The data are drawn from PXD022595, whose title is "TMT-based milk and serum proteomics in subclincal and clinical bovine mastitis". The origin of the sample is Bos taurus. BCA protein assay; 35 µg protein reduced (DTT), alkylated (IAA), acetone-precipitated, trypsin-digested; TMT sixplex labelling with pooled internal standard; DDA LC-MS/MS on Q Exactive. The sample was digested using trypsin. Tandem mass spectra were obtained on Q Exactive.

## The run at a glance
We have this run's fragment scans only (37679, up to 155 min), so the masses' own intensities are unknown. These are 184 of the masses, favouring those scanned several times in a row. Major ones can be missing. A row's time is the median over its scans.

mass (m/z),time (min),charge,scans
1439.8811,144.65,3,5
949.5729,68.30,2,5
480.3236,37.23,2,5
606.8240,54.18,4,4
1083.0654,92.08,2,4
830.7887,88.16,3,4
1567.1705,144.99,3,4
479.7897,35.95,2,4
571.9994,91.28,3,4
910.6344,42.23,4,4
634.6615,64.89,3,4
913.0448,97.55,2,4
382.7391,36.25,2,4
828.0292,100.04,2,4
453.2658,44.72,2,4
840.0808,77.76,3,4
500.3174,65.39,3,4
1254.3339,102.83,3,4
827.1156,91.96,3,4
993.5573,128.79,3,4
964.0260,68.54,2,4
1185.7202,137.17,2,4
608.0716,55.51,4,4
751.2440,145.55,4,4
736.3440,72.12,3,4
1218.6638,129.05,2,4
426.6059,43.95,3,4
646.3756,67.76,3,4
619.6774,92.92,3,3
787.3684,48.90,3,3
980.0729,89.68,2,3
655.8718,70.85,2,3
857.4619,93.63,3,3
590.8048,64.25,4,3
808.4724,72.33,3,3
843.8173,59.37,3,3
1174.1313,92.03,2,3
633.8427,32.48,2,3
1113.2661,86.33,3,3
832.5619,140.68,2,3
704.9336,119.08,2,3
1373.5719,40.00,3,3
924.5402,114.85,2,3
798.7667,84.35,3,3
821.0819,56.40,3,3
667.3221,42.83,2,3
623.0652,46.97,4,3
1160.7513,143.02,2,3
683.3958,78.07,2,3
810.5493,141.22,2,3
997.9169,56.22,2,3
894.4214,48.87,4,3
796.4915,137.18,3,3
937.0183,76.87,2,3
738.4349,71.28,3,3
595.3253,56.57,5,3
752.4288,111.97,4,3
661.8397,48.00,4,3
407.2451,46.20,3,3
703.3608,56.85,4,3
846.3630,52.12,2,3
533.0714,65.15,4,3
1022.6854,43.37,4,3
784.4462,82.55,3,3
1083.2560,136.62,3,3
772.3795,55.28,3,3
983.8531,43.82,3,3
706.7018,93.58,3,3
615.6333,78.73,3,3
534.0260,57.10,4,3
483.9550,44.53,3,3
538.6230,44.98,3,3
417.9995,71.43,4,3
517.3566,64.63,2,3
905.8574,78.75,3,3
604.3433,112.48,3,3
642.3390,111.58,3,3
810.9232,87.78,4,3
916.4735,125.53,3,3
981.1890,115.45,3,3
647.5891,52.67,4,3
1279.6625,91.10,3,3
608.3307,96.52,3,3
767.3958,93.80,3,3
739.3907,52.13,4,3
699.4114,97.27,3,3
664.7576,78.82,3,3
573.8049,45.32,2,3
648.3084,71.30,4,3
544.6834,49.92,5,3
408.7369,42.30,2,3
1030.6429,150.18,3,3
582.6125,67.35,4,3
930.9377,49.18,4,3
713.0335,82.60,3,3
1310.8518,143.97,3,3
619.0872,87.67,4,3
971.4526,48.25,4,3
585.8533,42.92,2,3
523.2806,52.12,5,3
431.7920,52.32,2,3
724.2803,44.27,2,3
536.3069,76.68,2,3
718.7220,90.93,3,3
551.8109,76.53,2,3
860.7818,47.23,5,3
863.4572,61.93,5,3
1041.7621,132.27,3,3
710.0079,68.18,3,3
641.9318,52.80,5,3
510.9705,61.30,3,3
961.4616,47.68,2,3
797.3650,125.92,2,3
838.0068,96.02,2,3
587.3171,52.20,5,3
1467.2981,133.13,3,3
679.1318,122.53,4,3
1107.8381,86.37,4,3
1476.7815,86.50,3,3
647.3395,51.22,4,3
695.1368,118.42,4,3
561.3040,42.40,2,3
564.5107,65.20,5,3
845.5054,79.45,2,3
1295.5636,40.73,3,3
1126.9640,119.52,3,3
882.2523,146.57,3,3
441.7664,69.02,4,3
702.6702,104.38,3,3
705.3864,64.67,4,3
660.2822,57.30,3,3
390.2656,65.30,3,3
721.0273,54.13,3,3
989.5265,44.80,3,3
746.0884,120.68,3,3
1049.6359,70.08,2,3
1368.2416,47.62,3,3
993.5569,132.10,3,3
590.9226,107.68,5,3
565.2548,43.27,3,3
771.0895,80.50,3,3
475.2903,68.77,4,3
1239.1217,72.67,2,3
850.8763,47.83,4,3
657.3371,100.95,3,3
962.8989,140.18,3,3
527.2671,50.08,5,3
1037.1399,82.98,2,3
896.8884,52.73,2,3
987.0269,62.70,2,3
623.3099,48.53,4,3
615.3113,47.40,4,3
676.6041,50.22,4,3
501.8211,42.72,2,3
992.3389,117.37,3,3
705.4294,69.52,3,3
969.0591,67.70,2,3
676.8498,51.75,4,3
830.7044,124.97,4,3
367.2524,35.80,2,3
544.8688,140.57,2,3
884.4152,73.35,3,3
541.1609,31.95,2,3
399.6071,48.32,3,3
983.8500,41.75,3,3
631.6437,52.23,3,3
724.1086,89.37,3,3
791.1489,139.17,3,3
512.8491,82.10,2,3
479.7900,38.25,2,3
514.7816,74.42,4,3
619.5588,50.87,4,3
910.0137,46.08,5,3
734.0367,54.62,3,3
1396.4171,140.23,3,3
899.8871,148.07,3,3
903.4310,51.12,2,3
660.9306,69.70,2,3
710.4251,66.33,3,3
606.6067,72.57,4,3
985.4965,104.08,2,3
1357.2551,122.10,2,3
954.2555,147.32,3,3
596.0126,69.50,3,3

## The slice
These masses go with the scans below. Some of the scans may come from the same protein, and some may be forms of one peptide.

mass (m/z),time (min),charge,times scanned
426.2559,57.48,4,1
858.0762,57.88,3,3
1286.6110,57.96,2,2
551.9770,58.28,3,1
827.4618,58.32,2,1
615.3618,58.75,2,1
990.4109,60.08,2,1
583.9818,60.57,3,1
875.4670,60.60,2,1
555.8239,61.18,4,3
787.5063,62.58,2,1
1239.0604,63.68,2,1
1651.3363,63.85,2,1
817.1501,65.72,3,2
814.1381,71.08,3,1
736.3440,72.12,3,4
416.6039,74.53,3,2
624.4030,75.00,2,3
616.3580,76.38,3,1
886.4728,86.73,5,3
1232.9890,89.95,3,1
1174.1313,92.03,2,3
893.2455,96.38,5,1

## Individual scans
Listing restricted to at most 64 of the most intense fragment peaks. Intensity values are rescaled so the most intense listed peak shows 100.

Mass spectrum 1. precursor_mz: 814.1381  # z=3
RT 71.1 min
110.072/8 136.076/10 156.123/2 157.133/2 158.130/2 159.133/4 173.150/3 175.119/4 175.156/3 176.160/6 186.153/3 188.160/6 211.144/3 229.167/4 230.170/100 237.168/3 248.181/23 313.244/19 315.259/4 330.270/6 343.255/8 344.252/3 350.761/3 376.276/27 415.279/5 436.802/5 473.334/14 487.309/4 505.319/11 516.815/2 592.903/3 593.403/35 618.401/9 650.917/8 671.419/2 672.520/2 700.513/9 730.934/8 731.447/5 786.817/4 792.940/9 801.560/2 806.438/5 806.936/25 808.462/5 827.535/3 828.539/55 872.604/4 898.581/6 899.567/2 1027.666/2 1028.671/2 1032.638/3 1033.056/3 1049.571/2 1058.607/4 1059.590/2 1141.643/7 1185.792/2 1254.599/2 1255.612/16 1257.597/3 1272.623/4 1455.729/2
Ions assigned:
m/z 211.14: int(PL)
m/z 230.17: intact tag
m/z 315.26: a1+
m/z 343.26: b1+
m/z 350.76: b2++
m/z 376.28: y1+
m/z 415.28: b3++
m/z 487.31: y2-H2O+
m/z 505.32: y2+
m/z 593.40: y6++
m/z 618.40: y3+
m/z 650.92: y7++
m/z 672.52: a2+
m/z 700.51: b2+
m/z 801.56: a3+
m/z 806.44: y9++
m/z 806.94: b7++
m/z 808.46: precursor-NH3+++
m/z 828.54: y5+
m/z 1033.06: b11++
m/z 1049.57: y11++
m/z 1185.79: y6+
m/z 1255.61: b6+
Best hit: [+229.1629]-LK[+229.1629]EC[+57.0215]C[+47.9847]DK[+229.1629]PLLEK[+229.1629]
Certainty: probable
Source protein: Albumin (ALB, P02769)

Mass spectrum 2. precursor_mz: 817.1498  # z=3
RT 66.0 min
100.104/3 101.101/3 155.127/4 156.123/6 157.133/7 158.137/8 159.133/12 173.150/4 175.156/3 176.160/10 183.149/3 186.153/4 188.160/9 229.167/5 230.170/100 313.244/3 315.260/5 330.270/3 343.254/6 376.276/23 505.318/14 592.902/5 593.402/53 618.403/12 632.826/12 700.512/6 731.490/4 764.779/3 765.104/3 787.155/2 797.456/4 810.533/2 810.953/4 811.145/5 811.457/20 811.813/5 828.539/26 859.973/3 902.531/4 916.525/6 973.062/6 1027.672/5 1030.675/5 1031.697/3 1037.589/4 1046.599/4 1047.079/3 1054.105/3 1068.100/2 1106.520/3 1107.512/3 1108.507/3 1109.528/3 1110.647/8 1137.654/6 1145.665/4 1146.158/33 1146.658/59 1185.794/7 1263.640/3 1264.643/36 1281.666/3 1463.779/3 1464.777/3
Compared with scan 1, the neutral mass is about 9.04 Da heavier. Shared peaks include scan 1's b1+, b2+, y1+, y2+, y3+, y5+, y6+ and y6++. Shifted by that mass, divided by the ion's charge: that scan's b6+ to 1264.64, b7++ to 811.46, b11++ to 1037.59, y9++ to 810.95, y11++ to 1054.11.
Ions assigned:
m/z 230.17: intact tag
m/z 315.26: a1+
m/z 343.25: b1+
m/z 376.28: y1+
m/z 505.32: y2+
m/z 593.40: y6++
m/z 618.40: y3+
m/z 632.83: b6++
m/z 700.51: b2+
m/z 731.49: y4+
m/z 810.53: y5-H2O+
m/z 810.95: y9++
m/z 811.15: precursor-H2O+++
m/z 811.46: b7++
m/z 828.54: y5+
m/z 859.97: b8++
m/z 916.53: b9++
m/z 973.06: b10++
m/z 1037.59: b11++
m/z 1054.11: y11++
m/z 1185.79: y6+
m/z 1264.64: b6+
Best hit: [+229.1629]-LK[+229.1629]EC[+57.0215]C[+57.0215]DK[+229.1629]PLLEK[+229.1629]
Certainty: secure
Source protein: Albumin (ALB, P02769)

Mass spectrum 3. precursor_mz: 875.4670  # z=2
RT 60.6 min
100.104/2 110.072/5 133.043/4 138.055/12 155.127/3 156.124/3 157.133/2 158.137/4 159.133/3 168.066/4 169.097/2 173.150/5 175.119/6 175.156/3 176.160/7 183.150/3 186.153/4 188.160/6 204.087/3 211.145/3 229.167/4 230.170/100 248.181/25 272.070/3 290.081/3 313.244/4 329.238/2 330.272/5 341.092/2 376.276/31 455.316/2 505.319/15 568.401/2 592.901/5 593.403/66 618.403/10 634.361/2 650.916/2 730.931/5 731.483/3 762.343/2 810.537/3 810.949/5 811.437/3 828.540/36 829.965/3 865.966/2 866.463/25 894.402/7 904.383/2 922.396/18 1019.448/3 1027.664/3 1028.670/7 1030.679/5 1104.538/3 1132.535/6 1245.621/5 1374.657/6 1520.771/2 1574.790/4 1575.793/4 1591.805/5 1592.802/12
Relative to scan 2, this peptide measures about 699.51 Da lighter. Recurring here: that scan's y1+, y2+, y3+, y4+, y5+, y6++ and y9++.
Ions assigned:
m/z 133.04: immonium C(cam)
m/z 183.15: int(PL-CO)
m/z 211.15: int(PL)
m/z 230.17: intact tag
m/z 272.07: b2-H2O+
m/z 290.08: b2+
m/z 376.28: y1+
m/z 455.32: int(K[+229.1629]P)
m/z 505.32: y2+
m/z 568.40: int(K[+229.1629]PL)
m/z 593.40: y6++
m/z 618.40: y3+
m/z 650.92: y7++
m/z 730.93: y8++
m/z 731.48: y4+
m/z 810.95: y9++
m/z 828.54: y5+
m/z 866.46: precursor-H2O++
m/z 894.40: a5+
m/z 904.38: b5-H2O+
m/z 922.40: b5+
m/z 1019.45: b6+
m/z 1104.54: a7+
m/z 1132.54: b7+
m/z 1245.62: b8+
m/z 1374.66: b9+
Best hit: EC[+57.0215]C[+57.0215]DK[+229.1629]PLLEK[+229.1629]
Certainty: secure
Source protein: Albumin (ALB, P02769)

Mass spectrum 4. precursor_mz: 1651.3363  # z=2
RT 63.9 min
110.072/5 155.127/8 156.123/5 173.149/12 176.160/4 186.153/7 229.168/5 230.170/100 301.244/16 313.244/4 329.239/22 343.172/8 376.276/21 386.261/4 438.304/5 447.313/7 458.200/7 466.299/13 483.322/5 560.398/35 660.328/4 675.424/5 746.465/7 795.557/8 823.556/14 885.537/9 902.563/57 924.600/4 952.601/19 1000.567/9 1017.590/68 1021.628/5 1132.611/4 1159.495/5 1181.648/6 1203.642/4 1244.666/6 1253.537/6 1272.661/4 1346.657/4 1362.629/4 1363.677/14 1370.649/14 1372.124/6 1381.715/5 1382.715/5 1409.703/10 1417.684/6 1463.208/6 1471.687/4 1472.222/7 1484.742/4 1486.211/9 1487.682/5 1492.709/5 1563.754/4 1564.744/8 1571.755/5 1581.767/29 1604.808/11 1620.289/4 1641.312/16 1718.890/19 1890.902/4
Ions assigned:
m/z 110.07: immonium H
m/z 230.17: intact tag
m/z 301.24: a1+
m/z 329.24: b1+
m/z 343.17: int(DRA)
m/z 376.28: y1+
m/z 438.30: a2+
m/z 447.31: y2+
m/z 458.20: int(ADDR)
m/z 466.30: b2+
m/z 560.40: y3+
m/z 675.42: y4+
m/z 746.47: y5+
m/z 795.56: a3+
m/z 823.56: b3+
m/z 885.54: y6-NH3+
m/z 902.56: y6+
m/z 924.60: a4+
m/z 952.60: b4+
m/z 1000.57: y7-NH3+
m/z 1017.59: y7+
m/z 1132.61: y8+
m/z 1203.64: y9+
m/z 1244.67: a6+
m/z 1272.66: b6+
m/z 1346.66: y10-NH3+
m/z 1363.68: y10+
m/z 1370.65: b19++
m/z 1381.72: a7+
m/z 1382.72: a7+ 13C
m/z 1409.70: b7+
m/z 1417.68: y20++
m/z 1486.21: y21++
m/z 1492.71: y11+
m/z 1563.75: b9-H2O+
m/z 1564.74: b9-NH3+
m/z 1581.77: b9+
m/z 1641.31: precursor-H2O++
m/z 1718.89: y13+
Best hit: [+229.1629]-VHK[+229.1629]EC[+57.0215]C[+57.0215]HGDLLEC[+57.0215]ADDRADLAK[+229.1629] isolated at M+2
Certainty: secure
Source protein: Albumin (ALB, P02769)

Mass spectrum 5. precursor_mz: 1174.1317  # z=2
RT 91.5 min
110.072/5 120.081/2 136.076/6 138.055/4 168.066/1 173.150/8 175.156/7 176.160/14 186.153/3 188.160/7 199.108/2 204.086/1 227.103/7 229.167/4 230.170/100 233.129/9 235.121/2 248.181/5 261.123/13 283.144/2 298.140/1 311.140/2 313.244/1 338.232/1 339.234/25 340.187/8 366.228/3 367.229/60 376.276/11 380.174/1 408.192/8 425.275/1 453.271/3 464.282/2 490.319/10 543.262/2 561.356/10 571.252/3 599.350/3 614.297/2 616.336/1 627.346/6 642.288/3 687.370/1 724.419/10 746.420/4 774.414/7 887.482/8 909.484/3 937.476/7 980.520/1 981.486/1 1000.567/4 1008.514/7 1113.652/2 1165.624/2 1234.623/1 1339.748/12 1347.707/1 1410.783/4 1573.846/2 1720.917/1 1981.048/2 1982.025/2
Ions assigned:
m/z 110.07: immonium H
m/z 120.08: immonium F
m/z 136.08: immonium Y
m/z 199.11: int(PE-CO)
m/z 227.10: int(PE)
m/z 230.17: intact tag
m/z 233.13: int(PY-CO)
m/z 261.12: int(PY)
m/z 283.14: int(YF-CO)
m/z 298.14: int(APE)
m/z 311.14: int(YF)
m/z 339.23: a1+
m/z 340.19: int(PEL)
m/z 367.23: b1+
m/z 376.28: y1+
m/z 408.19: int(PYF)
m/z 453.27: int(PELL)
m/z 464.28: b2+
m/z 490.32: y2+
m/z 561.36: y3+
m/z 571.25: int(PYFY)
m/z 599.35: a3+
m/z 616.34: int(PELLY)
m/z 627.35: b3+
m/z 724.42: y4+
m/z 746.42: a4+
m/z 774.41: b4+
m/z 887.48: y5+
m/z 909.48: a5+
m/z 937.48: b5+
m/z 980.52: a6+
m/z 1000.57: y6+
m/z 1008.51: b6+
m/z 1113.65: y7+
m/z 1165.62: precursor-NH3++
m/z 1339.75: y9+
m/z 1410.78: y10+
m/z 1573.85: y11+
m/z 1720.92: y12+
m/z 1981.05: y14+
Best hit: [+229.1629]-HPYFYAPELLYYANK[+229.1629]
Certainty: secure
Source protein: Albumin (ALB, P02769)

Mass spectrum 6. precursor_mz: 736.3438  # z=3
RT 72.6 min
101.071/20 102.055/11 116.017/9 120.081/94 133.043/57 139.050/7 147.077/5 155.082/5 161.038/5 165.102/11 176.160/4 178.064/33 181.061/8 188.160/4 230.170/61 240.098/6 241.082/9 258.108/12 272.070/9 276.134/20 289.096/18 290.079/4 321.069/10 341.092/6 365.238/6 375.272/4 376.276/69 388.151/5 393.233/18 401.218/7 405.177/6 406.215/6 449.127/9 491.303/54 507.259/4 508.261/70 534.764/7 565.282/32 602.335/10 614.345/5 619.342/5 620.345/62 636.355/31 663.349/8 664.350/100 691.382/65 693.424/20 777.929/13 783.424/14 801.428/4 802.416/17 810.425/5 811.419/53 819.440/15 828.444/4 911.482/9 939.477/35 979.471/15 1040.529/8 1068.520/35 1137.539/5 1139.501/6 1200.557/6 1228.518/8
Ions assigned:
m/z 101.07: immonium Q
m/z 102.06: immonium E
m/z 120.08: immonium F
m/z 133.04: immonium C(cam)
m/z 230.17: intact tag
m/z 240.10: int(QE-H2O)
m/z 258.11: int(QE)
m/z 272.07: int(EC[+57.0215]-H2O)
m/z 276.13: int(FQ)
m/z 289.10: int(C[+57.0215]Q)
m/z 290.08: int(EC[+57.0215])
m/z 321.07: int(C[+57.0215]C[+57.0215])
m/z 365.24: a1+
m/z 376.28: y1+
m/z 393.23: b1+
m/z 401.22: y5-H2O++
m/z 405.18: int(FQE)
m/z 449.13: int(C[+57.0215]C[+57.0215]Q)
m/z 491.30: y2+
m/z 508.26: b2+
m/z 565.28: b3+
m/z 602.34: y3-H2O+
m/z 620.35: y3+
m/z 636.36: a4+
m/z 664.35: b4+
m/z 691.38: y4+
m/z 783.42: a5+
m/z 801.43: y5-H2O+
m/z 802.42: y5-NH3+
m/z 811.42: b5+
m/z 819.44: y5+
m/z 911.48: a6+
m/z 939.48: b6+
m/z 979.47: y6+
m/z 1040.53: a7+
m/z 1068.52: b7+
m/z 1139.50: y7+
Best hit: [+229.1629]-YN[+0.9840]GVFQEC[+57.0215]C[+57.0215]QAEDK[+229.1629]
Certainty: secure
Source protein: Albumin (ALB, P02769)

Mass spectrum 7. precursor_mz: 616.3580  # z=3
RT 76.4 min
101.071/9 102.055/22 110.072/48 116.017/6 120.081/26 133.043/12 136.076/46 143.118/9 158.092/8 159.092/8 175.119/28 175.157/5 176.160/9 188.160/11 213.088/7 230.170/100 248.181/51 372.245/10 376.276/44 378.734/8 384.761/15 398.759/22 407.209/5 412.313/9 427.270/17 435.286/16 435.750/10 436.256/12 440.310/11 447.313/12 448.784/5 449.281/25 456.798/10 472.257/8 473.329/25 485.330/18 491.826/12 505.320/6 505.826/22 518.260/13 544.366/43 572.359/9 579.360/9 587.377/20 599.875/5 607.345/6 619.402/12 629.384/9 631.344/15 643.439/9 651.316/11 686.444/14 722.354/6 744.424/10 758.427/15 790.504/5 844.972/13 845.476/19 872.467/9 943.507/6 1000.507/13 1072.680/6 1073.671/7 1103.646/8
Ions assigned:
m/z 102.06: immonium E
m/z 133.04: immonium C(cam)
m/z 158.09: y1-NH3+
m/z 175.12: y1+
m/z 230.17: intact tag
m/z 407.21: y3+
m/z 518.26: b3+
m/z 599.88: b7++
m/z 631.34: b4+
m/z 744.42: b5+
m/z 1103.65: y7+
Best hit: [+229.1629]-GAC[+57.0215]LLPK[+229.1629]IETMR
Certainty: probable
Source protein: Albumin (ALB, P02769)

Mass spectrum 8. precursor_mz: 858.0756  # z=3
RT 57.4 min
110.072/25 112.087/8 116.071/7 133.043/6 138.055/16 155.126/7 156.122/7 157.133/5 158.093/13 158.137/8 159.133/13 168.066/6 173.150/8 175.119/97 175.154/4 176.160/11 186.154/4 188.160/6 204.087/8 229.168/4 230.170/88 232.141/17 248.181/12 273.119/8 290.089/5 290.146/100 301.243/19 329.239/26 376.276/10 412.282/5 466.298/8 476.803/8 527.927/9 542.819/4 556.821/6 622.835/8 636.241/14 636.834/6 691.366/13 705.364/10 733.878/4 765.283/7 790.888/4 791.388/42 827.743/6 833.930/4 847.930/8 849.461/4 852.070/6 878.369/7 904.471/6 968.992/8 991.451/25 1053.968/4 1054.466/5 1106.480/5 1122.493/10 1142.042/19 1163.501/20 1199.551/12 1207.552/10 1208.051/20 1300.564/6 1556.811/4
Ions assigned:
m/z 110.07: immonium H
m/z 112.09: immonium R-NH3
m/z 133.04: immonium C(cam)
m/z 158.09: y1-NH3+
m/z 175.12: y1+
m/z 230.17: intact tag
m/z 273.12: y2-NH3+
m/z 290.15: y2+
m/z 301.24: a1+
m/z 329.24: b1+
m/z 412.28: b3++
m/z 466.30: b2+
m/z 476.80: b4++
m/z 556.82: b5++
m/z 636.24: y5+
m/z 636.83: b6++
m/z 705.36: b7++
m/z 733.88: b8++
m/z 765.28: y6+
m/z 791.39: b9++
m/z 847.93: b10++
m/z 852.07: precursor-H2O+++
m/z 878.37: y7+
m/z 904.47: b11++
m/z 968.99: b12++
m/z 991.45: y8+
m/z 1053.97: y15++
m/z 1054.47: y15++ 13C
m/z 1106.48: y9+
m/z 1122.49: y16++
m/z 1142.04: b15++
m/z 1163.50: y10+
m/z 1199.55: b16++
m/z 1300.56: y11+
Best hit: [+229.1629]-VHK[+229.1629]EC[+57.0215]C[+57.0215]HGDLLEC[+57.0215]ADDR
Certainty: secure
Source protein: Albumin (ALB, P02769)

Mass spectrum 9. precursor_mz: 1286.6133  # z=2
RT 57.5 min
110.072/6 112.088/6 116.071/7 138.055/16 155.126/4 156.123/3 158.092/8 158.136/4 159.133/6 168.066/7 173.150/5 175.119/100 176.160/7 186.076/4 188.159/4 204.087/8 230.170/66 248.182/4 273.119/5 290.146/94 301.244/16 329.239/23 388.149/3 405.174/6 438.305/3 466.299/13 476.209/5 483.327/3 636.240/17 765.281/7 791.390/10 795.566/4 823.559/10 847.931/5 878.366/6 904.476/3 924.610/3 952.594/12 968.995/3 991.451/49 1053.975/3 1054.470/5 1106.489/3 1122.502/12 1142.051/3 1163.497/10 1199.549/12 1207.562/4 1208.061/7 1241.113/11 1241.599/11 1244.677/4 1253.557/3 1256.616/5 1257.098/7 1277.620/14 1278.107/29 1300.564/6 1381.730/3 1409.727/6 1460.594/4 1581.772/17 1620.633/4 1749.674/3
The same neutral mass as scan 8, in a different charge state and at about the same time. The peaks in common include that scan's y6+, y7+, y8+, y9+, y10+, y11+, y15++ and y16++.
Ions assigned:
m/z 110.07: immonium H
m/z 112.09: immonium R-NH3
m/z 158.09: y1-NH3+
m/z 175.12: y1+
m/z 230.17: intact tag
m/z 273.12: y2-NH3+
m/z 290.15: y2+
m/z 301.24: a1+
m/z 329.24: b1+
m/z 388.15: y3-NH3+
m/z 405.17: y3+
m/z 438.31: a2+
m/z 466.30: b2+
m/z 476.21: y4+
m/z 636.24: y5+
m/z 765.28: y6+
m/z 791.39: b9++
m/z 795.57: a3+
m/z 823.56: b3+
m/z 847.93: b10++
m/z 878.37: y7+
m/z 904.48: b11++
m/z 924.61: a4+
m/z 952.59: b4+
m/z 969.00: b12++
m/z 991.45: y8+
m/z 1053.98: y15++
m/z 1054.47: y15++ 13C
m/z 1106.49: y9+
m/z 1122.50: y16++
m/z 1142.05: b15++
m/z 1163.50: y10+
m/z 1199.55: b16++
m/z 1277.62: precursor-H2O++
m/z 1278.11: precursor-NH3++
m/z 1300.56: y11+
m/z 1381.73: a7+
m/z 1409.73: b7+
m/z 1460.59: y12+
m/z 1581.77: b9+
m/z 1620.63: y13+
m/z 1749.67: y14+
Best hit: [+229.1629]-VHK[+229.1629]EC[+57.0215]C[+57.0215]HGDLLEC[+57.0215]ADDR
Certainty: secure
Source protein: Albumin (ALB, P02769)

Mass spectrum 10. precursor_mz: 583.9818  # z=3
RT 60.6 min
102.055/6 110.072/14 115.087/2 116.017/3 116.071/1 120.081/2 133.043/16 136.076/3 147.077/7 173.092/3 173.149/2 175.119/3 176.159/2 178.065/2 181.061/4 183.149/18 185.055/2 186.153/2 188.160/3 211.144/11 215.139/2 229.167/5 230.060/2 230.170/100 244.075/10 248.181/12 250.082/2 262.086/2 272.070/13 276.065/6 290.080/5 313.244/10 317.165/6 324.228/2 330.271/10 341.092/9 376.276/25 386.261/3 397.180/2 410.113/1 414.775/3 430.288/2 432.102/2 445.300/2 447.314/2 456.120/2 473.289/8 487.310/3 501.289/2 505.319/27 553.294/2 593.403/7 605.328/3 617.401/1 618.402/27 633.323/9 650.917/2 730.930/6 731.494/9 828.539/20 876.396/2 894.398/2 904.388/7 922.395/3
Same neutral mass as scan 3, at another charge and at about the same time. Recurring here: that scan's b5+, y1+, y2+, y3+, y5+, y6++, y7++ and y8++.
Ions assigned:
m/z 102.06: a1+
m/z 133.04: immonium C(cam)
m/z 230.17: intact tag
m/z 262.09: a2+
m/z 272.07: b2-H2O+
m/z 290.08: b2+
m/z 324.23: int(PLL)
m/z 376.28: y1+
m/z 414.78: y5++
m/z 432.10: b3-H2O+
m/z 487.31: y2-H2O+
m/z 505.32: y2+
m/z 593.40: y6++
m/z 618.40: y3+
m/z 633.32: int(C[+57.0215]DK[+229.1629])
m/z 650.92: y7++
m/z 730.93: y8++
m/z 828.54: y5+
m/z 894.40: a5+
m/z 904.39: b5-H2O+
m/z 922.40: b5+
Best hit: EC[+57.0215]C[+57.0215]DK[+229.1629]PLLEK[+229.1629]
Certainty: secure
Source protein: Albumin (ALB, P02769)

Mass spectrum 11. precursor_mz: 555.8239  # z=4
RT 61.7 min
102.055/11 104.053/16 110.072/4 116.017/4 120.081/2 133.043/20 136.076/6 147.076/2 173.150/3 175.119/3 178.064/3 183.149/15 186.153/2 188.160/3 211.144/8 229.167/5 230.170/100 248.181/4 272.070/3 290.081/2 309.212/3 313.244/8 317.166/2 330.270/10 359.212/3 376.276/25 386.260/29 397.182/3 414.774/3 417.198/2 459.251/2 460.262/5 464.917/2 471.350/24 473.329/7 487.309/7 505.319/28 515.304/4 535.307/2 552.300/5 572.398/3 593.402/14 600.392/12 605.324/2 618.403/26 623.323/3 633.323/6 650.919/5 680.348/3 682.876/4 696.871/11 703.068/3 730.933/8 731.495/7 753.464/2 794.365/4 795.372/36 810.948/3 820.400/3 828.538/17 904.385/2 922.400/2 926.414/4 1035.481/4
Against scan 2, this peptide measures about 229.16 Da lighter. The peaks in common include scan 2's y1+, y2+, y3+, y5+, y6++ and y9++. Shifted by that mass, divided by the ion's charge: that scan's b2+ to 471.35, b6+ to 1035.48, b7++ to 696.87.
Ions assigned:
m/z 102.06: immonium E
m/z 133.04: immonium C(cam)
m/z 230.17: intact tag
m/z 376.28: y1+
m/z 414.77: y5++
m/z 464.92: b7+++
m/z 471.35: b2+
m/z 487.31: y2-H2O+
m/z 505.32: y2+
m/z 572.40: a3+
m/z 593.40: y6++
m/z 600.39: b3+
m/z 618.40: y3+
m/z 633.32: int(C[+57.0215]DK[+229.1629])
m/z 650.92: y7++
m/z 696.87: b7++
m/z 703.07: y11+++
m/z 730.93: y8++
m/z 810.95: y9++
m/z 828.54: y5+
m/z 1035.48: b6+
Best hit: LK[+229.1629]EC[+57.0215]C[+57.0215]DK[+229.1629]PLLEK[+229.1629]
Certainty: secure
Source protein: Albumin (ALB, P02769)

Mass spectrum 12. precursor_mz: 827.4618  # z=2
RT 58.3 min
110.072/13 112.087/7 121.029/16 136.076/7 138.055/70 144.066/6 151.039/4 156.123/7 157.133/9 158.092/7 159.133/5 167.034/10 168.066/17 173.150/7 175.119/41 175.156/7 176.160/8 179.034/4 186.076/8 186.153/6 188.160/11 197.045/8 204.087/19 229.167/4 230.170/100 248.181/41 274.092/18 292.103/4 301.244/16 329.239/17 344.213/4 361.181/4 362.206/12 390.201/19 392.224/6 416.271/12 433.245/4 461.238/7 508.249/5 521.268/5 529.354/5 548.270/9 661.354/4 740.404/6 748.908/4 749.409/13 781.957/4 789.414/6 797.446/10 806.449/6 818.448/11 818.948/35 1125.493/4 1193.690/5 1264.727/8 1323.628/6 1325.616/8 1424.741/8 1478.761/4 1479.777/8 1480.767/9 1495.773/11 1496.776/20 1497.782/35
Ions assigned:
m/z 112.09: immonium R-NH3
m/z 158.09: y1-NH3+
m/z 175.12: y1+
m/z 230.17: intact tag
m/z 361.18: y3+
m/z 362.21: a1+
m/z 390.20: b1+
m/z 433.25: a2+
m/z 461.24: b2+
m/z 508.25: y4+
m/z 548.27: b3+
m/z 661.35: b4+
m/z 740.40: b9++
m/z 789.41: b5+
m/z 818.45: precursor-H2O++
m/z 818.95: precursor-NH3++
m/z 1193.69: y8+
m/z 1264.73: y9+
Best hit: [+229.1629]-C[+57.0215]ASIQK[+229.1629]FGER
Certainty: uncertain
Alternative assignments: [+229.1629]-C[+57.0215]ASLQK[+229.1629]FGER, uncertain
The I/L forms fit the peaks equally well.
Source protein: Albumin (ALB, P02769)

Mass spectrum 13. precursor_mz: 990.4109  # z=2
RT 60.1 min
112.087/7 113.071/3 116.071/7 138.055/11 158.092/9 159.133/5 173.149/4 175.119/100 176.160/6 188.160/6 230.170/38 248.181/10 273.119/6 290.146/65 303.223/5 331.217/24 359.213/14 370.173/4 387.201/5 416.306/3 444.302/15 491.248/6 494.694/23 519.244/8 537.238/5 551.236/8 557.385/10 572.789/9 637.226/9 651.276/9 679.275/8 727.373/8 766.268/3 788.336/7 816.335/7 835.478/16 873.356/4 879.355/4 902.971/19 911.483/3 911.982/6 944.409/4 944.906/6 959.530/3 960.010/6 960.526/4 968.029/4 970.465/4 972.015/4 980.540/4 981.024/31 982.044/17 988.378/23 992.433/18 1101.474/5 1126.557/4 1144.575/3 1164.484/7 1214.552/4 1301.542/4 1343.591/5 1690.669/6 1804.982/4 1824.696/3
Ions assigned: none made
Best hit: not identified

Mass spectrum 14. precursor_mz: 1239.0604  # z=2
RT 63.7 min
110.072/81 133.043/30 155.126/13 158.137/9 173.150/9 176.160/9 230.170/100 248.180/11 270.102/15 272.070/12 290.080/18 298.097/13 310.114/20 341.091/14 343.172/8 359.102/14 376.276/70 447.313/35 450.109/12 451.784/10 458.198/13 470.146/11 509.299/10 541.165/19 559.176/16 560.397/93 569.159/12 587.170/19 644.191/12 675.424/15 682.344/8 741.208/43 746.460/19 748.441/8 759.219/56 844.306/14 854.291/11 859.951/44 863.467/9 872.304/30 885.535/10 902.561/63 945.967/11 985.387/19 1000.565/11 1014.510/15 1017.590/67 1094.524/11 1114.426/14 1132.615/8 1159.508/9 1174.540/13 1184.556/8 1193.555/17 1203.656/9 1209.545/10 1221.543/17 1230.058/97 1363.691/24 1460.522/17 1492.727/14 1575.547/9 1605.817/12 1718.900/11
Ions assigned:
m/z 110.07: immonium H
m/z 133.04: immonium C(cam)
m/z 230.17: intact tag
m/z 270.10: int(C[+57.0215]H-CO)
m/z 272.07: b2-H2O+
m/z 290.08: b2+
m/z 298.10: int(C[+57.0215]H)
m/z 310.11: int(HGD)
m/z 343.17: int(DRA)
m/z 376.28: y1+
m/z 447.31: y2+
m/z 450.11: b3+
m/z 458.20: int(ADDR)
m/z 470.15: int(C[+57.0215]HGD)
m/z 559.18: a4+
m/z 560.40: y3+
m/z 569.16: b4-H2O+
m/z 587.17: b4+
m/z 644.19: b5+
m/z 675.42: y4+
m/z 682.34: y10++
m/z 741.21: b6-H2O+
m/z 746.46: y5+
m/z 759.22: b6+
m/z 844.31: a7+
m/z 854.29: b7-H2O+
m/z 859.95: y13++
m/z 872.30: b7+
m/z 885.54: y6-NH3+
m/z 902.56: y6+
m/z 945.97: y15++
m/z 985.39: b8+
m/z 1000.57: y7-NH3+
m/z 1014.51: y16++
m/z 1017.59: y7+
m/z 1094.52: y17++
m/z 1114.43: b9+
m/z 1132.62: y8+
m/z 1174.54: y18++
m/z 1203.66: y9+
m/z 1230.06: precursor-H2O++
m/z 1363.69: y10+
m/z 1460.52: b12+
m/z 1492.73: y11+
m/z 1575.55: b13+
m/z 1605.82: y12+
m/z 1718.90: y13+
Best hit: EC[+57.0215]C[+57.0215]HGDLLEC[+57.0215]ADDRADLAK[+229.1629]
Certainty: secure
Source protein: Albumin (ALB, P02769)

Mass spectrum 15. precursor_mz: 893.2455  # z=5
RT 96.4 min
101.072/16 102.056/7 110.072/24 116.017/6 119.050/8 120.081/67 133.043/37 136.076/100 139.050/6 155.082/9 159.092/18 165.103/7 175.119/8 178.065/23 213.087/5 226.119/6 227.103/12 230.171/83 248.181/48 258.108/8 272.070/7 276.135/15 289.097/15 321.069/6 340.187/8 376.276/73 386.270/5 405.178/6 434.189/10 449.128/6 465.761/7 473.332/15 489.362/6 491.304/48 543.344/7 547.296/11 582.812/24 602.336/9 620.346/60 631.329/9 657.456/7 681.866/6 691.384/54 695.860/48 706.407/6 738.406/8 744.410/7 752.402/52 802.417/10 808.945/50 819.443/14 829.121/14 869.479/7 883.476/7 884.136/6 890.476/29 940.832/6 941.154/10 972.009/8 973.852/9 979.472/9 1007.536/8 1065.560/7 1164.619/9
Against scan 6, this peptide measures about 2255.18 Da heavier. The peaks in common include scan 6's y1+, y2+, y3+, y4+, y5+ and y6+.
Ions assigned:
m/z 101.07: immonium Q
m/z 102.06: immonium E
m/z 110.07: immonium H
m/z 120.08: immonium F
m/z 133.04: immonium C(cam)
m/z 136.08: immonium Y
m/z 227.10: int(PE)
m/z 230.17: intact tag
m/z 258.11: int(QE)
m/z 276.14: int(FQ)
m/z 289.10: int(C[+57.0215]Q)
m/z 321.07: int(C[+57.0215]C[+57.0215])
m/z 340.19: int(PEL)
m/z 376.28: y1+
m/z 386.27: b1+
m/z 405.18: int(FQE)
m/z 449.13: int(C[+57.0215]C[+57.0215]Q)
m/z 465.76: b5++
m/z 491.30: y2+
m/z 543.34: int(ANK[+229.1629])
m/z 547.30: b6++
m/z 582.81: b7++
m/z 602.34: y3-H2O+
m/z 620.35: y3+
m/z 691.38: y4+
m/z 695.86: b9++
m/z 706.41: int(YANK[+229.1629])
m/z 752.40: b10++
m/z 802.42: y5-NH3+
m/z 808.95: b11++
m/z 819.44: y5+
m/z 829.12: b16+++
m/z 883.48: b17+++
m/z 890.48: b12++
m/z 940.83: b19+++
m/z 972.01: b13++
m/z 973.85: b20+++
m/z 979.47: y6+
m/z 1007.54: b14++
m/z 1065.56: b22+++
m/z 1164.62: b7+
Best hit: [+229.1629]-RHPYFYAPELLYYANK[+229.1629]YN[+0.9840]GVFQEC[+57.0215]C[+57.0215]QAEDK[+229.1629]
Certainty: favoured
Alternative assignments: [+229.1629]-RHPYFYAPELLYYANK[+229.1629]YNGVFQEC[+57.0215]C[+57.0215]QAEDK[+229.1629] isolated at M+1, outside chance; [+229.1629]-RHPYFYAPELLYYAN[+0.9840]K[+229.1629]YNGVFQEC[+57.0215]C[+57.0215]QAEDK[+229.1629], outside chance
Source protein: Albumin (ALB, P02769)

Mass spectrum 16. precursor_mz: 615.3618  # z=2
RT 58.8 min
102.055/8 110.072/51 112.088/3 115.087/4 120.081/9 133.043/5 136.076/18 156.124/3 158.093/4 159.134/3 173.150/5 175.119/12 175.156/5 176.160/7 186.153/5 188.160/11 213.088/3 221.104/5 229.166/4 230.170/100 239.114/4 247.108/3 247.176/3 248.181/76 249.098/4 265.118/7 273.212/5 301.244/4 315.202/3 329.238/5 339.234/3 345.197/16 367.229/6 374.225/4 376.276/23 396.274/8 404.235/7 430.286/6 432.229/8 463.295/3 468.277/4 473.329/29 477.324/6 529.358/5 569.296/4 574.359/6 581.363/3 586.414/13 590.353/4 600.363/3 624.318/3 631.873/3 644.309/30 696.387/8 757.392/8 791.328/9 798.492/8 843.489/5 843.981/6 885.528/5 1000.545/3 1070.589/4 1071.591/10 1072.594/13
Ions assigned:
m/z 230.17: intact tag
m/z 345.20: b1+
m/z 376.28: y1+
m/z 404.24: a2+
m/z 432.23: b2+
m/z 473.33: y2+
m/z 586.41: y3+
m/z 644.31: b4+
m/z 757.39: b5+
m/z 798.49: y5+
m/z 885.53: y6+
Best hit: [+229.1629]-DSPDLPK[+229.1629]
Certainty: probable
Source protein: Albumin (ALB, P02769)

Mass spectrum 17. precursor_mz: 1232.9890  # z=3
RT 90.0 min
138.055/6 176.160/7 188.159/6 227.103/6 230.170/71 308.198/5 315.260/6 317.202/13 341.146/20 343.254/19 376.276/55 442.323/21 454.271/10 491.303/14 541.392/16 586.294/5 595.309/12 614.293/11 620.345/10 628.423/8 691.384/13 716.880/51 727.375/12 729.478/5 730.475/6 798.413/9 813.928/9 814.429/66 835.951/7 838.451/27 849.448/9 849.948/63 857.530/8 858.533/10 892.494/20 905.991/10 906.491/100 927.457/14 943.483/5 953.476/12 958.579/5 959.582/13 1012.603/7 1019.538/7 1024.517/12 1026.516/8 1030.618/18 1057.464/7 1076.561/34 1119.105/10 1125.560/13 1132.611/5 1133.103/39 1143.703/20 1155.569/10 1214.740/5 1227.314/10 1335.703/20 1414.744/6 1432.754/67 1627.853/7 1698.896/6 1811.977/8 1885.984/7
Ions assigned:
m/z 227.10: int(PE)
m/z 230.17: intact tag
m/z 308.20: int(LPP)
m/z 317.20: b1+
m/z 341.15: int(PEN)
m/z 376.28: y1+
m/z 491.30: y2+
m/z 586.29: a3+
m/z 595.31: int(PPLTAD)
m/z 614.29: b3+
m/z 620.35: y3+
m/z 691.38: y4+
m/z 716.88: y11++
m/z 727.38: b4+
m/z 798.41: b5+
m/z 814.43: b10++
m/z 838.45: y5+
m/z 849.95: b11++
m/z 906.49: b12++
m/z 927.46: b6+
m/z 953.48: y6+
m/z 1019.54: b14++
m/z 1024.52: y7+
m/z 1026.52: b7+
m/z 1076.56: b15++
m/z 1125.56: y8+
m/z 1133.10: b16++
m/z 1155.57: b8+
m/z 1227.31: precursor-NH3+++
m/z 1335.70: y10+
m/z 1414.74: y11-H2O+
m/z 1432.75: y11+
m/z 1627.85: b10+
m/z 1698.90: b11+
m/z 1811.98: b12+
m/z 1885.98: y15+
Best hit: [+229.1629]-SHC[+57.0215]IAEVEK[+229.1629]DAIPENLPPLTADFAEDK[+229.1629]
Certainty: secure
Source protein: Albumin (ALB, P02769)

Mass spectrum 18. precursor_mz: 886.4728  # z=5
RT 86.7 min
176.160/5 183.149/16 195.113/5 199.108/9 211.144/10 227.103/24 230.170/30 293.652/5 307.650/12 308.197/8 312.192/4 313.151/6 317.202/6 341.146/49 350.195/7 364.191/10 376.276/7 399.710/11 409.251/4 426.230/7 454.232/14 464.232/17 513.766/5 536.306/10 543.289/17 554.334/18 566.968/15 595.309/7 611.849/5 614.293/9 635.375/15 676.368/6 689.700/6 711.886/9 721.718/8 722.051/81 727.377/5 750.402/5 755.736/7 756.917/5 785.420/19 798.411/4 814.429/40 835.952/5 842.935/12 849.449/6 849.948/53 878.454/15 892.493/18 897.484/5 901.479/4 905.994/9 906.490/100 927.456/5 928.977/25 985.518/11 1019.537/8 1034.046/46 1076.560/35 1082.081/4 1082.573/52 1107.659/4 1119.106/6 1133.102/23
Compared with scan 17, the neutral mass is about 731.38 Da heavier. Recurring here: scan 17's b6+, b10++, b11++, b12++, b14++, b15++, b16++ and y1+. Moved by the same mass, divided by the ion's charge: that scan's y11++ to 1082.57 (y15++ here).
Ions assigned:
m/z 183.15: int(IP-CO)
m/z 195.11: int(PP)
m/z 199.11: int(PE-CO)
m/z 211.14: int(IP)
m/z 227.10: int(PE)
m/z 230.17: intact tag
m/z 307.65: b3++
m/z 308.20: int(LPP)
m/z 312.19: int(PLT)
m/z 317.20: b1+
m/z 341.15: int(PEN)
m/z 364.19: b4++
m/z 376.28: y1+
m/z 399.71: b5++
m/z 454.23: int(IPEN)
m/z 464.23: b6++
m/z 513.77: b7++
m/z 536.31: y2+
m/z 543.29: b10+++
m/z 554.33: y5++
m/z 566.97: b11+++
m/z 595.31: int(PPLTAD)
m/z 611.85: y6++
m/z 614.29: b3+
m/z 635.38: y3+
m/z 676.37: y7++
m/z 689.70: y14+++
m/z 711.89: y8++
m/z 722.05: y15+++
m/z 727.38: b4+
m/z 750.40: y4+
m/z 755.74: b16+++
m/z 756.92: b9++
m/z 785.42: y9++
m/z 798.41: b5+
m/z 814.43: b10++
m/z 842.94: y10++
m/z 849.95: b11++
m/z 878.45: y11++
m/z 897.48: b12-H2O++
m/z 906.49: b12++
m/z 927.46: b6+
m/z 928.98: y12++
m/z 985.52: y13++
m/z 1019.54: b14++
m/z 1034.05: y14++
m/z 1076.56: b15++
m/z 1082.57: y15++
m/z 1107.66: y5+
m/z 1133.10: b16++
Best hit: [+229.1629]-SHC[+57.0215]IAEVEK[+229.1629]DAIPENLPPLTADFAEDK[+229.1629]DVC[+57.0215]K[+229.1629]
Certainty: secure
Source protein: Albumin (ALB, P02769)

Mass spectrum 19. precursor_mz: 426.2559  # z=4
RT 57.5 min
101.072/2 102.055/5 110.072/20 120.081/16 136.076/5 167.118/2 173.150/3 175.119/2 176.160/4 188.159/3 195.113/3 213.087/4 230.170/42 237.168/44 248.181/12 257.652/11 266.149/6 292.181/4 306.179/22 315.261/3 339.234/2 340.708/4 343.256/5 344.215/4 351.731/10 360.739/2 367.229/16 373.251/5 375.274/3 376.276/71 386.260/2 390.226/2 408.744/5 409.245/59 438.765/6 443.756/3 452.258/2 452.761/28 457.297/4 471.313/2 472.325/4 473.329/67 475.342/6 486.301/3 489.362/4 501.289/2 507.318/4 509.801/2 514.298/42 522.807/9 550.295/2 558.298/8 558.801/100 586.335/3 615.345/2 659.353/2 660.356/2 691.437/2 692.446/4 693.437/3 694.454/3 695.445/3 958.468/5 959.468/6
Ions assigned:
m/z 213.09: int(PD)
m/z 230.17: intact tag
m/z 237.17: y2++
m/z 351.73: b2++
m/z 376.28: y1+
m/z 409.25: b3++
m/z 443.76: b4-H2O++
m/z 452.76: b4++
m/z 473.33: y2+
m/z 501.29: b5++
m/z 558.30: y8++
m/z 558.80: b6++
m/z 615.35: b7++
Best hit: [+229.1629]-K[+229.1629]DDSPDLPK[+229.1629]
Certainty: secure
Source protein: Albumin (ALB, P02769)

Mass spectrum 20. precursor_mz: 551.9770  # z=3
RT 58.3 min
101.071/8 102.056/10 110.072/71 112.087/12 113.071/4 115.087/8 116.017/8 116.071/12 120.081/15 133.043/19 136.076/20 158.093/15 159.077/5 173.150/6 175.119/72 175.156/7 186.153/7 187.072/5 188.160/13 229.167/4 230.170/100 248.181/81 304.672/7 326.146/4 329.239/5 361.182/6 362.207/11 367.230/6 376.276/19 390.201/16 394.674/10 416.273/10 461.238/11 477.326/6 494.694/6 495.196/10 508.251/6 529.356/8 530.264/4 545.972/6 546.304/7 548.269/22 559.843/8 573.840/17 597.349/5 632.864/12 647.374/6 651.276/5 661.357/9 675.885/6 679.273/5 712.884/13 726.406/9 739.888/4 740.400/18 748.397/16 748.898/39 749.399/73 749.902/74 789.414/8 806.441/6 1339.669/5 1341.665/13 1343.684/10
Ions assigned:
m/z 101.07: immonium Q
m/z 102.06: immonium E
m/z 112.09: immonium R-NH3
m/z 120.08: immonium F
m/z 133.04: immonium C(cam)
m/z 158.09: y1-NH3+
m/z 175.12: y1+
m/z 230.17: intact tag
m/z 361.18: y3+
m/z 362.21: a1+
m/z 390.20: b1+
m/z 461.24: b2+
m/z 508.25: y4+
m/z 530.26: b3-H2O+
m/z 545.97: precursor-H2O+++
m/z 546.30: precursor-NH3+++
m/z 548.27: b3+
m/z 573.84: b6++
m/z 597.35: y8++
m/z 632.86: y9++
m/z 647.37: b7++
m/z 661.36: b4+
m/z 675.89: b8++
m/z 740.40: b9++
m/z 789.41: b5+
Best hit: [+229.1629]-C[+57.0215]ASIQK[+229.1629]FGER
Certainty: uncertain
Alternative assignments: [+229.1629]-C[+57.0215]ASLQK[+229.1629]FGER, uncertain
The I/L forms fit the peaks equally well.
Source protein: Albumin (ALB, P02769)

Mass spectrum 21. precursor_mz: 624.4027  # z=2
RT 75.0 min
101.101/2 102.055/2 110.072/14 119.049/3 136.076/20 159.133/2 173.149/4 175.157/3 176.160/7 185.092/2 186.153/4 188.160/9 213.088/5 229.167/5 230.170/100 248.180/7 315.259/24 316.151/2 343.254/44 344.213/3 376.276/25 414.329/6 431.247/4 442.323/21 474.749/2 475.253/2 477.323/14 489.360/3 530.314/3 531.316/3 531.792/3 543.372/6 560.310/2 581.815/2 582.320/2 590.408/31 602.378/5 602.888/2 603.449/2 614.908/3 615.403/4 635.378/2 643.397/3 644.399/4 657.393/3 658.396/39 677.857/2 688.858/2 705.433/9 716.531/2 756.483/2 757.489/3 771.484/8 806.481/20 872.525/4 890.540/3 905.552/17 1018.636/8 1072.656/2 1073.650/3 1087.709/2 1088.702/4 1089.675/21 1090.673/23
Ions assigned:
m/z 230.17: intact tag
m/z 315.26: a1+
m/z 316.15: int(VTD)
m/z 343.25: b1+
m/z 344.21: y4-H2O++
m/z 376.28: y1+
m/z 414.33: a2+
m/z 442.32: b2+
m/z 477.32: y2+
m/z 543.37: b3+
m/z 590.41: y3+
m/z 615.40: precursor-H2O++
m/z 658.40: b4+
m/z 705.43: y4+
m/z 771.48: b5+
m/z 806.48: y5+
m/z 872.53: b6+
m/z 905.55: y6+
Best hit: [+229.1629]-LVTDLTK[+229.1629]
Certainty: secure
Source protein: Albumin (ALB, P02769)

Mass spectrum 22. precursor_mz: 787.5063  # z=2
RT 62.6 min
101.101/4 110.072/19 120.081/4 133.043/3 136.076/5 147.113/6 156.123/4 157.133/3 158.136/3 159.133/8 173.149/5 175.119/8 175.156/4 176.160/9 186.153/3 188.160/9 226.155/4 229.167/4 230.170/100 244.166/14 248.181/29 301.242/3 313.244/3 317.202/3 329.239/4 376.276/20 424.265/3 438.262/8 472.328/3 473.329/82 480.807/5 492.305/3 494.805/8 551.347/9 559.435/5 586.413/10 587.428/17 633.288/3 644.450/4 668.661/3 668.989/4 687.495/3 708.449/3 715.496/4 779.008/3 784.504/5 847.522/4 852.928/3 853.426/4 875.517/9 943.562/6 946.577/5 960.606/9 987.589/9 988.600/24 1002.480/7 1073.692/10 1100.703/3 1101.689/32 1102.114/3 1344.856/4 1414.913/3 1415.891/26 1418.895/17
Ions assigned:
m/z 133.04: immonium C(cam)
m/z 230.17: intact tag
m/z 376.28: y1+
m/z 438.26: b4++
m/z 473.33: y2+
m/z 494.81: b5++
m/z 551.35: b6++
m/z 559.44: a1+
m/z 586.41: y3+
m/z 587.43: b1+
m/z 644.45: b2+
m/z 687.50: a3+
m/z 847.52: a4+
m/z 875.52: b4+
m/z 960.61: a5+
m/z 987.59: y7+
m/z 988.60: b5+
m/z 1073.69: a6+
m/z 1101.69: b6+
Best hit: [+229.1629]-K[+229.1629]GAC[+57.0215]LLPK[+229.1629]
Certainty: secure
Source protein: Albumin (ALB, P02769)

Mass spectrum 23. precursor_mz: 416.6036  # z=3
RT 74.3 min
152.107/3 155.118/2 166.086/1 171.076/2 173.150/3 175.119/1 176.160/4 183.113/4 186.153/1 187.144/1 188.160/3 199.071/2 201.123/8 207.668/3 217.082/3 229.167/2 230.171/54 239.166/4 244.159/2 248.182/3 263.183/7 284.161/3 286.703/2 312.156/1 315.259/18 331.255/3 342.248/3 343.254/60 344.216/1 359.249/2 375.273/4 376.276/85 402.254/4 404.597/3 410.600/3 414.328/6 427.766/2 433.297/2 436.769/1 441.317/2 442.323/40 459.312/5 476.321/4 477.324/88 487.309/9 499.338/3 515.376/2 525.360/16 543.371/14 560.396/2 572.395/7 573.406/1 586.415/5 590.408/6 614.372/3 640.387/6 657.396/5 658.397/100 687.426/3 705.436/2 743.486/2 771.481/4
The same neutral mass as scan 21, in a different charge state. Recurring here: scan 21's b2+, b3+, b4+, b5+, y1+, y2+, y3+ and y4+.
Ions assigned:
m/z 183.11: int(VT-H2O)
m/z 199.07: int(TD-H2O)
m/z 201.12: int(VT)
m/z 217.08: int(TD)
m/z 230.17: intact tag
m/z 239.17: y2++
m/z 286.70: y3-H2O++
m/z 315.26: a1+
m/z 343.25: b1+
m/z 344.22: y4-H2O++
m/z 359.25: y1-NH3+
m/z 376.28: y1+
m/z 410.60: precursor-H2O+++
m/z 414.33: a2+
m/z 442.32: b2+
m/z 459.31: y2-H2O+
m/z 477.32: y2+
m/z 515.38: a3+
m/z 525.36: b3-H2O+
m/z 543.37: b3+
m/z 572.40: y3-H2O+
m/z 590.41: y3+
m/z 640.39: b4-H2O+
m/z 658.40: b4+
m/z 687.43: y4-H2O+
m/z 705.44: y4+
m/z 743.49: a5+
m/z 771.48: b5+
Best hit: [+229.1629]-LVTDLTK[+229.1629]
Certainty: secure
Source protein: Albumin (ALB, P02769)

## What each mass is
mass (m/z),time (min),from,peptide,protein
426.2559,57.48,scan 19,[+229.1629]-K[+229.1629]DDSPDLPK[+229.1629],ALB
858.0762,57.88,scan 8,[+229.1629]-VHK[+229.1629]EC[+57.0215]C[+57.0215]HGDLLEC[+57.0215]ADDR,ALB
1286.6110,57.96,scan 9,[+229.1629]-VHK[+229.1629]EC[+57.0215]C[+57.0215]HGDLLEC[+57.0215]ADDR,ALB
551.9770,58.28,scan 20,[+229.1629]-C[+57.0215]ASIQK[+229.1629]FGER (I or L uncertain),ALB
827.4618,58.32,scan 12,[+229.1629]-C[+57.0215]ASIQK[+229.1629]FGER (I or L uncertain),ALB
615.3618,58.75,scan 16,[+229.1629]-DSPDLPK[+229.1629],ALB
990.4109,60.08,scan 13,no label,-
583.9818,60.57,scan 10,EC[+57.0215]C[+57.0215]DK[+229.1629]PLLEK[+229.1629],ALB
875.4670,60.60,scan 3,EC[+57.0215]C[+57.0215]DK[+229.1629]PLLEK[+229.1629],ALB
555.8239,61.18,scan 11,LK[+229.1629]EC[+57.0215]C[+57.0215]DK[+229.1629]PLLEK[+229.1629],ALB
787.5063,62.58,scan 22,[+229.1629]-K[+229.1629]GAC[+57.0215]LLPK[+229.1629],ALB
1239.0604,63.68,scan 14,EC[+57.0215]C[+57.0215]HGDLLEC[+57.0215]ADDRADLAK[+229.1629],ALB
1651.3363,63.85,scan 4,[+229.1629]-VHK[+229.1629]EC[+57.0215]C[+57.0215]HGDLLEC[+57.0215]ADDRADLAK[+229.1629] isolated at M+2,ALB
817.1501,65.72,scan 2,[+229.1629]-LK[+229.1629]EC[+57.0215]C[+57.0215]DK[+229.1629]PLLEK[+229.1629],ALB
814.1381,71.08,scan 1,[+229.1629]-LK[+229.1629]EC[+57.0215]C[+47.9847]DK[+229.1629]PLLEK[+229.1629],ALB
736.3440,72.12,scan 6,[+229.1629]-YN[+0.9840]GVFQEC[+57.0215]C[+57.0215]QAEDK[+229.1629],ALB
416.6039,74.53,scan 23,[+229.1629]-LVTDLTK[+229.1629],ALB
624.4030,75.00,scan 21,[+229.1629]-LVTDLTK[+229.1629],ALB
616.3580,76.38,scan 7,[+229.1629]-GAC[+57.0215]LLPK[+229.1629]IETMR,ALB
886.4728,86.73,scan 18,[+229.1629]-SHC[+57.0215]IAEVEK[+229.1629]DAIPENLPPLTADFAEDK[+229.1629]DVC[+57.0215]K[+229.1629],ALB
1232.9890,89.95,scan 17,[+229.1629]-SHC[+57.0215]IAEVEK[+229.1629]DAIPENLPPLTADFAEDK[+229.1629],ALB
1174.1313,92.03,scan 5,[+229.1629]-HPYFYAPELLYYANK[+229.1629],ALB
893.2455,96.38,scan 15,[+229.1629]-RHPYFYAPELLYYANK[+229.1629]YN[+0.9840]GVFQEC[+57.0215]C[+57.0215]QAEDK[+229.1629] (modification uncertain),ALB

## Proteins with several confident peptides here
- Scans 1, 2, 3, 4, 5, 6, 7, 8, 9, 10, 11, 12, 14, 15, 16, 17, 18, 19, 20, 21, 22 and 23: 16 peptides of Albumin (ALB, P02769). These scans cover residues 130-138, 168-209, 223-232, 257-285 and 298-340 of its 607 residues.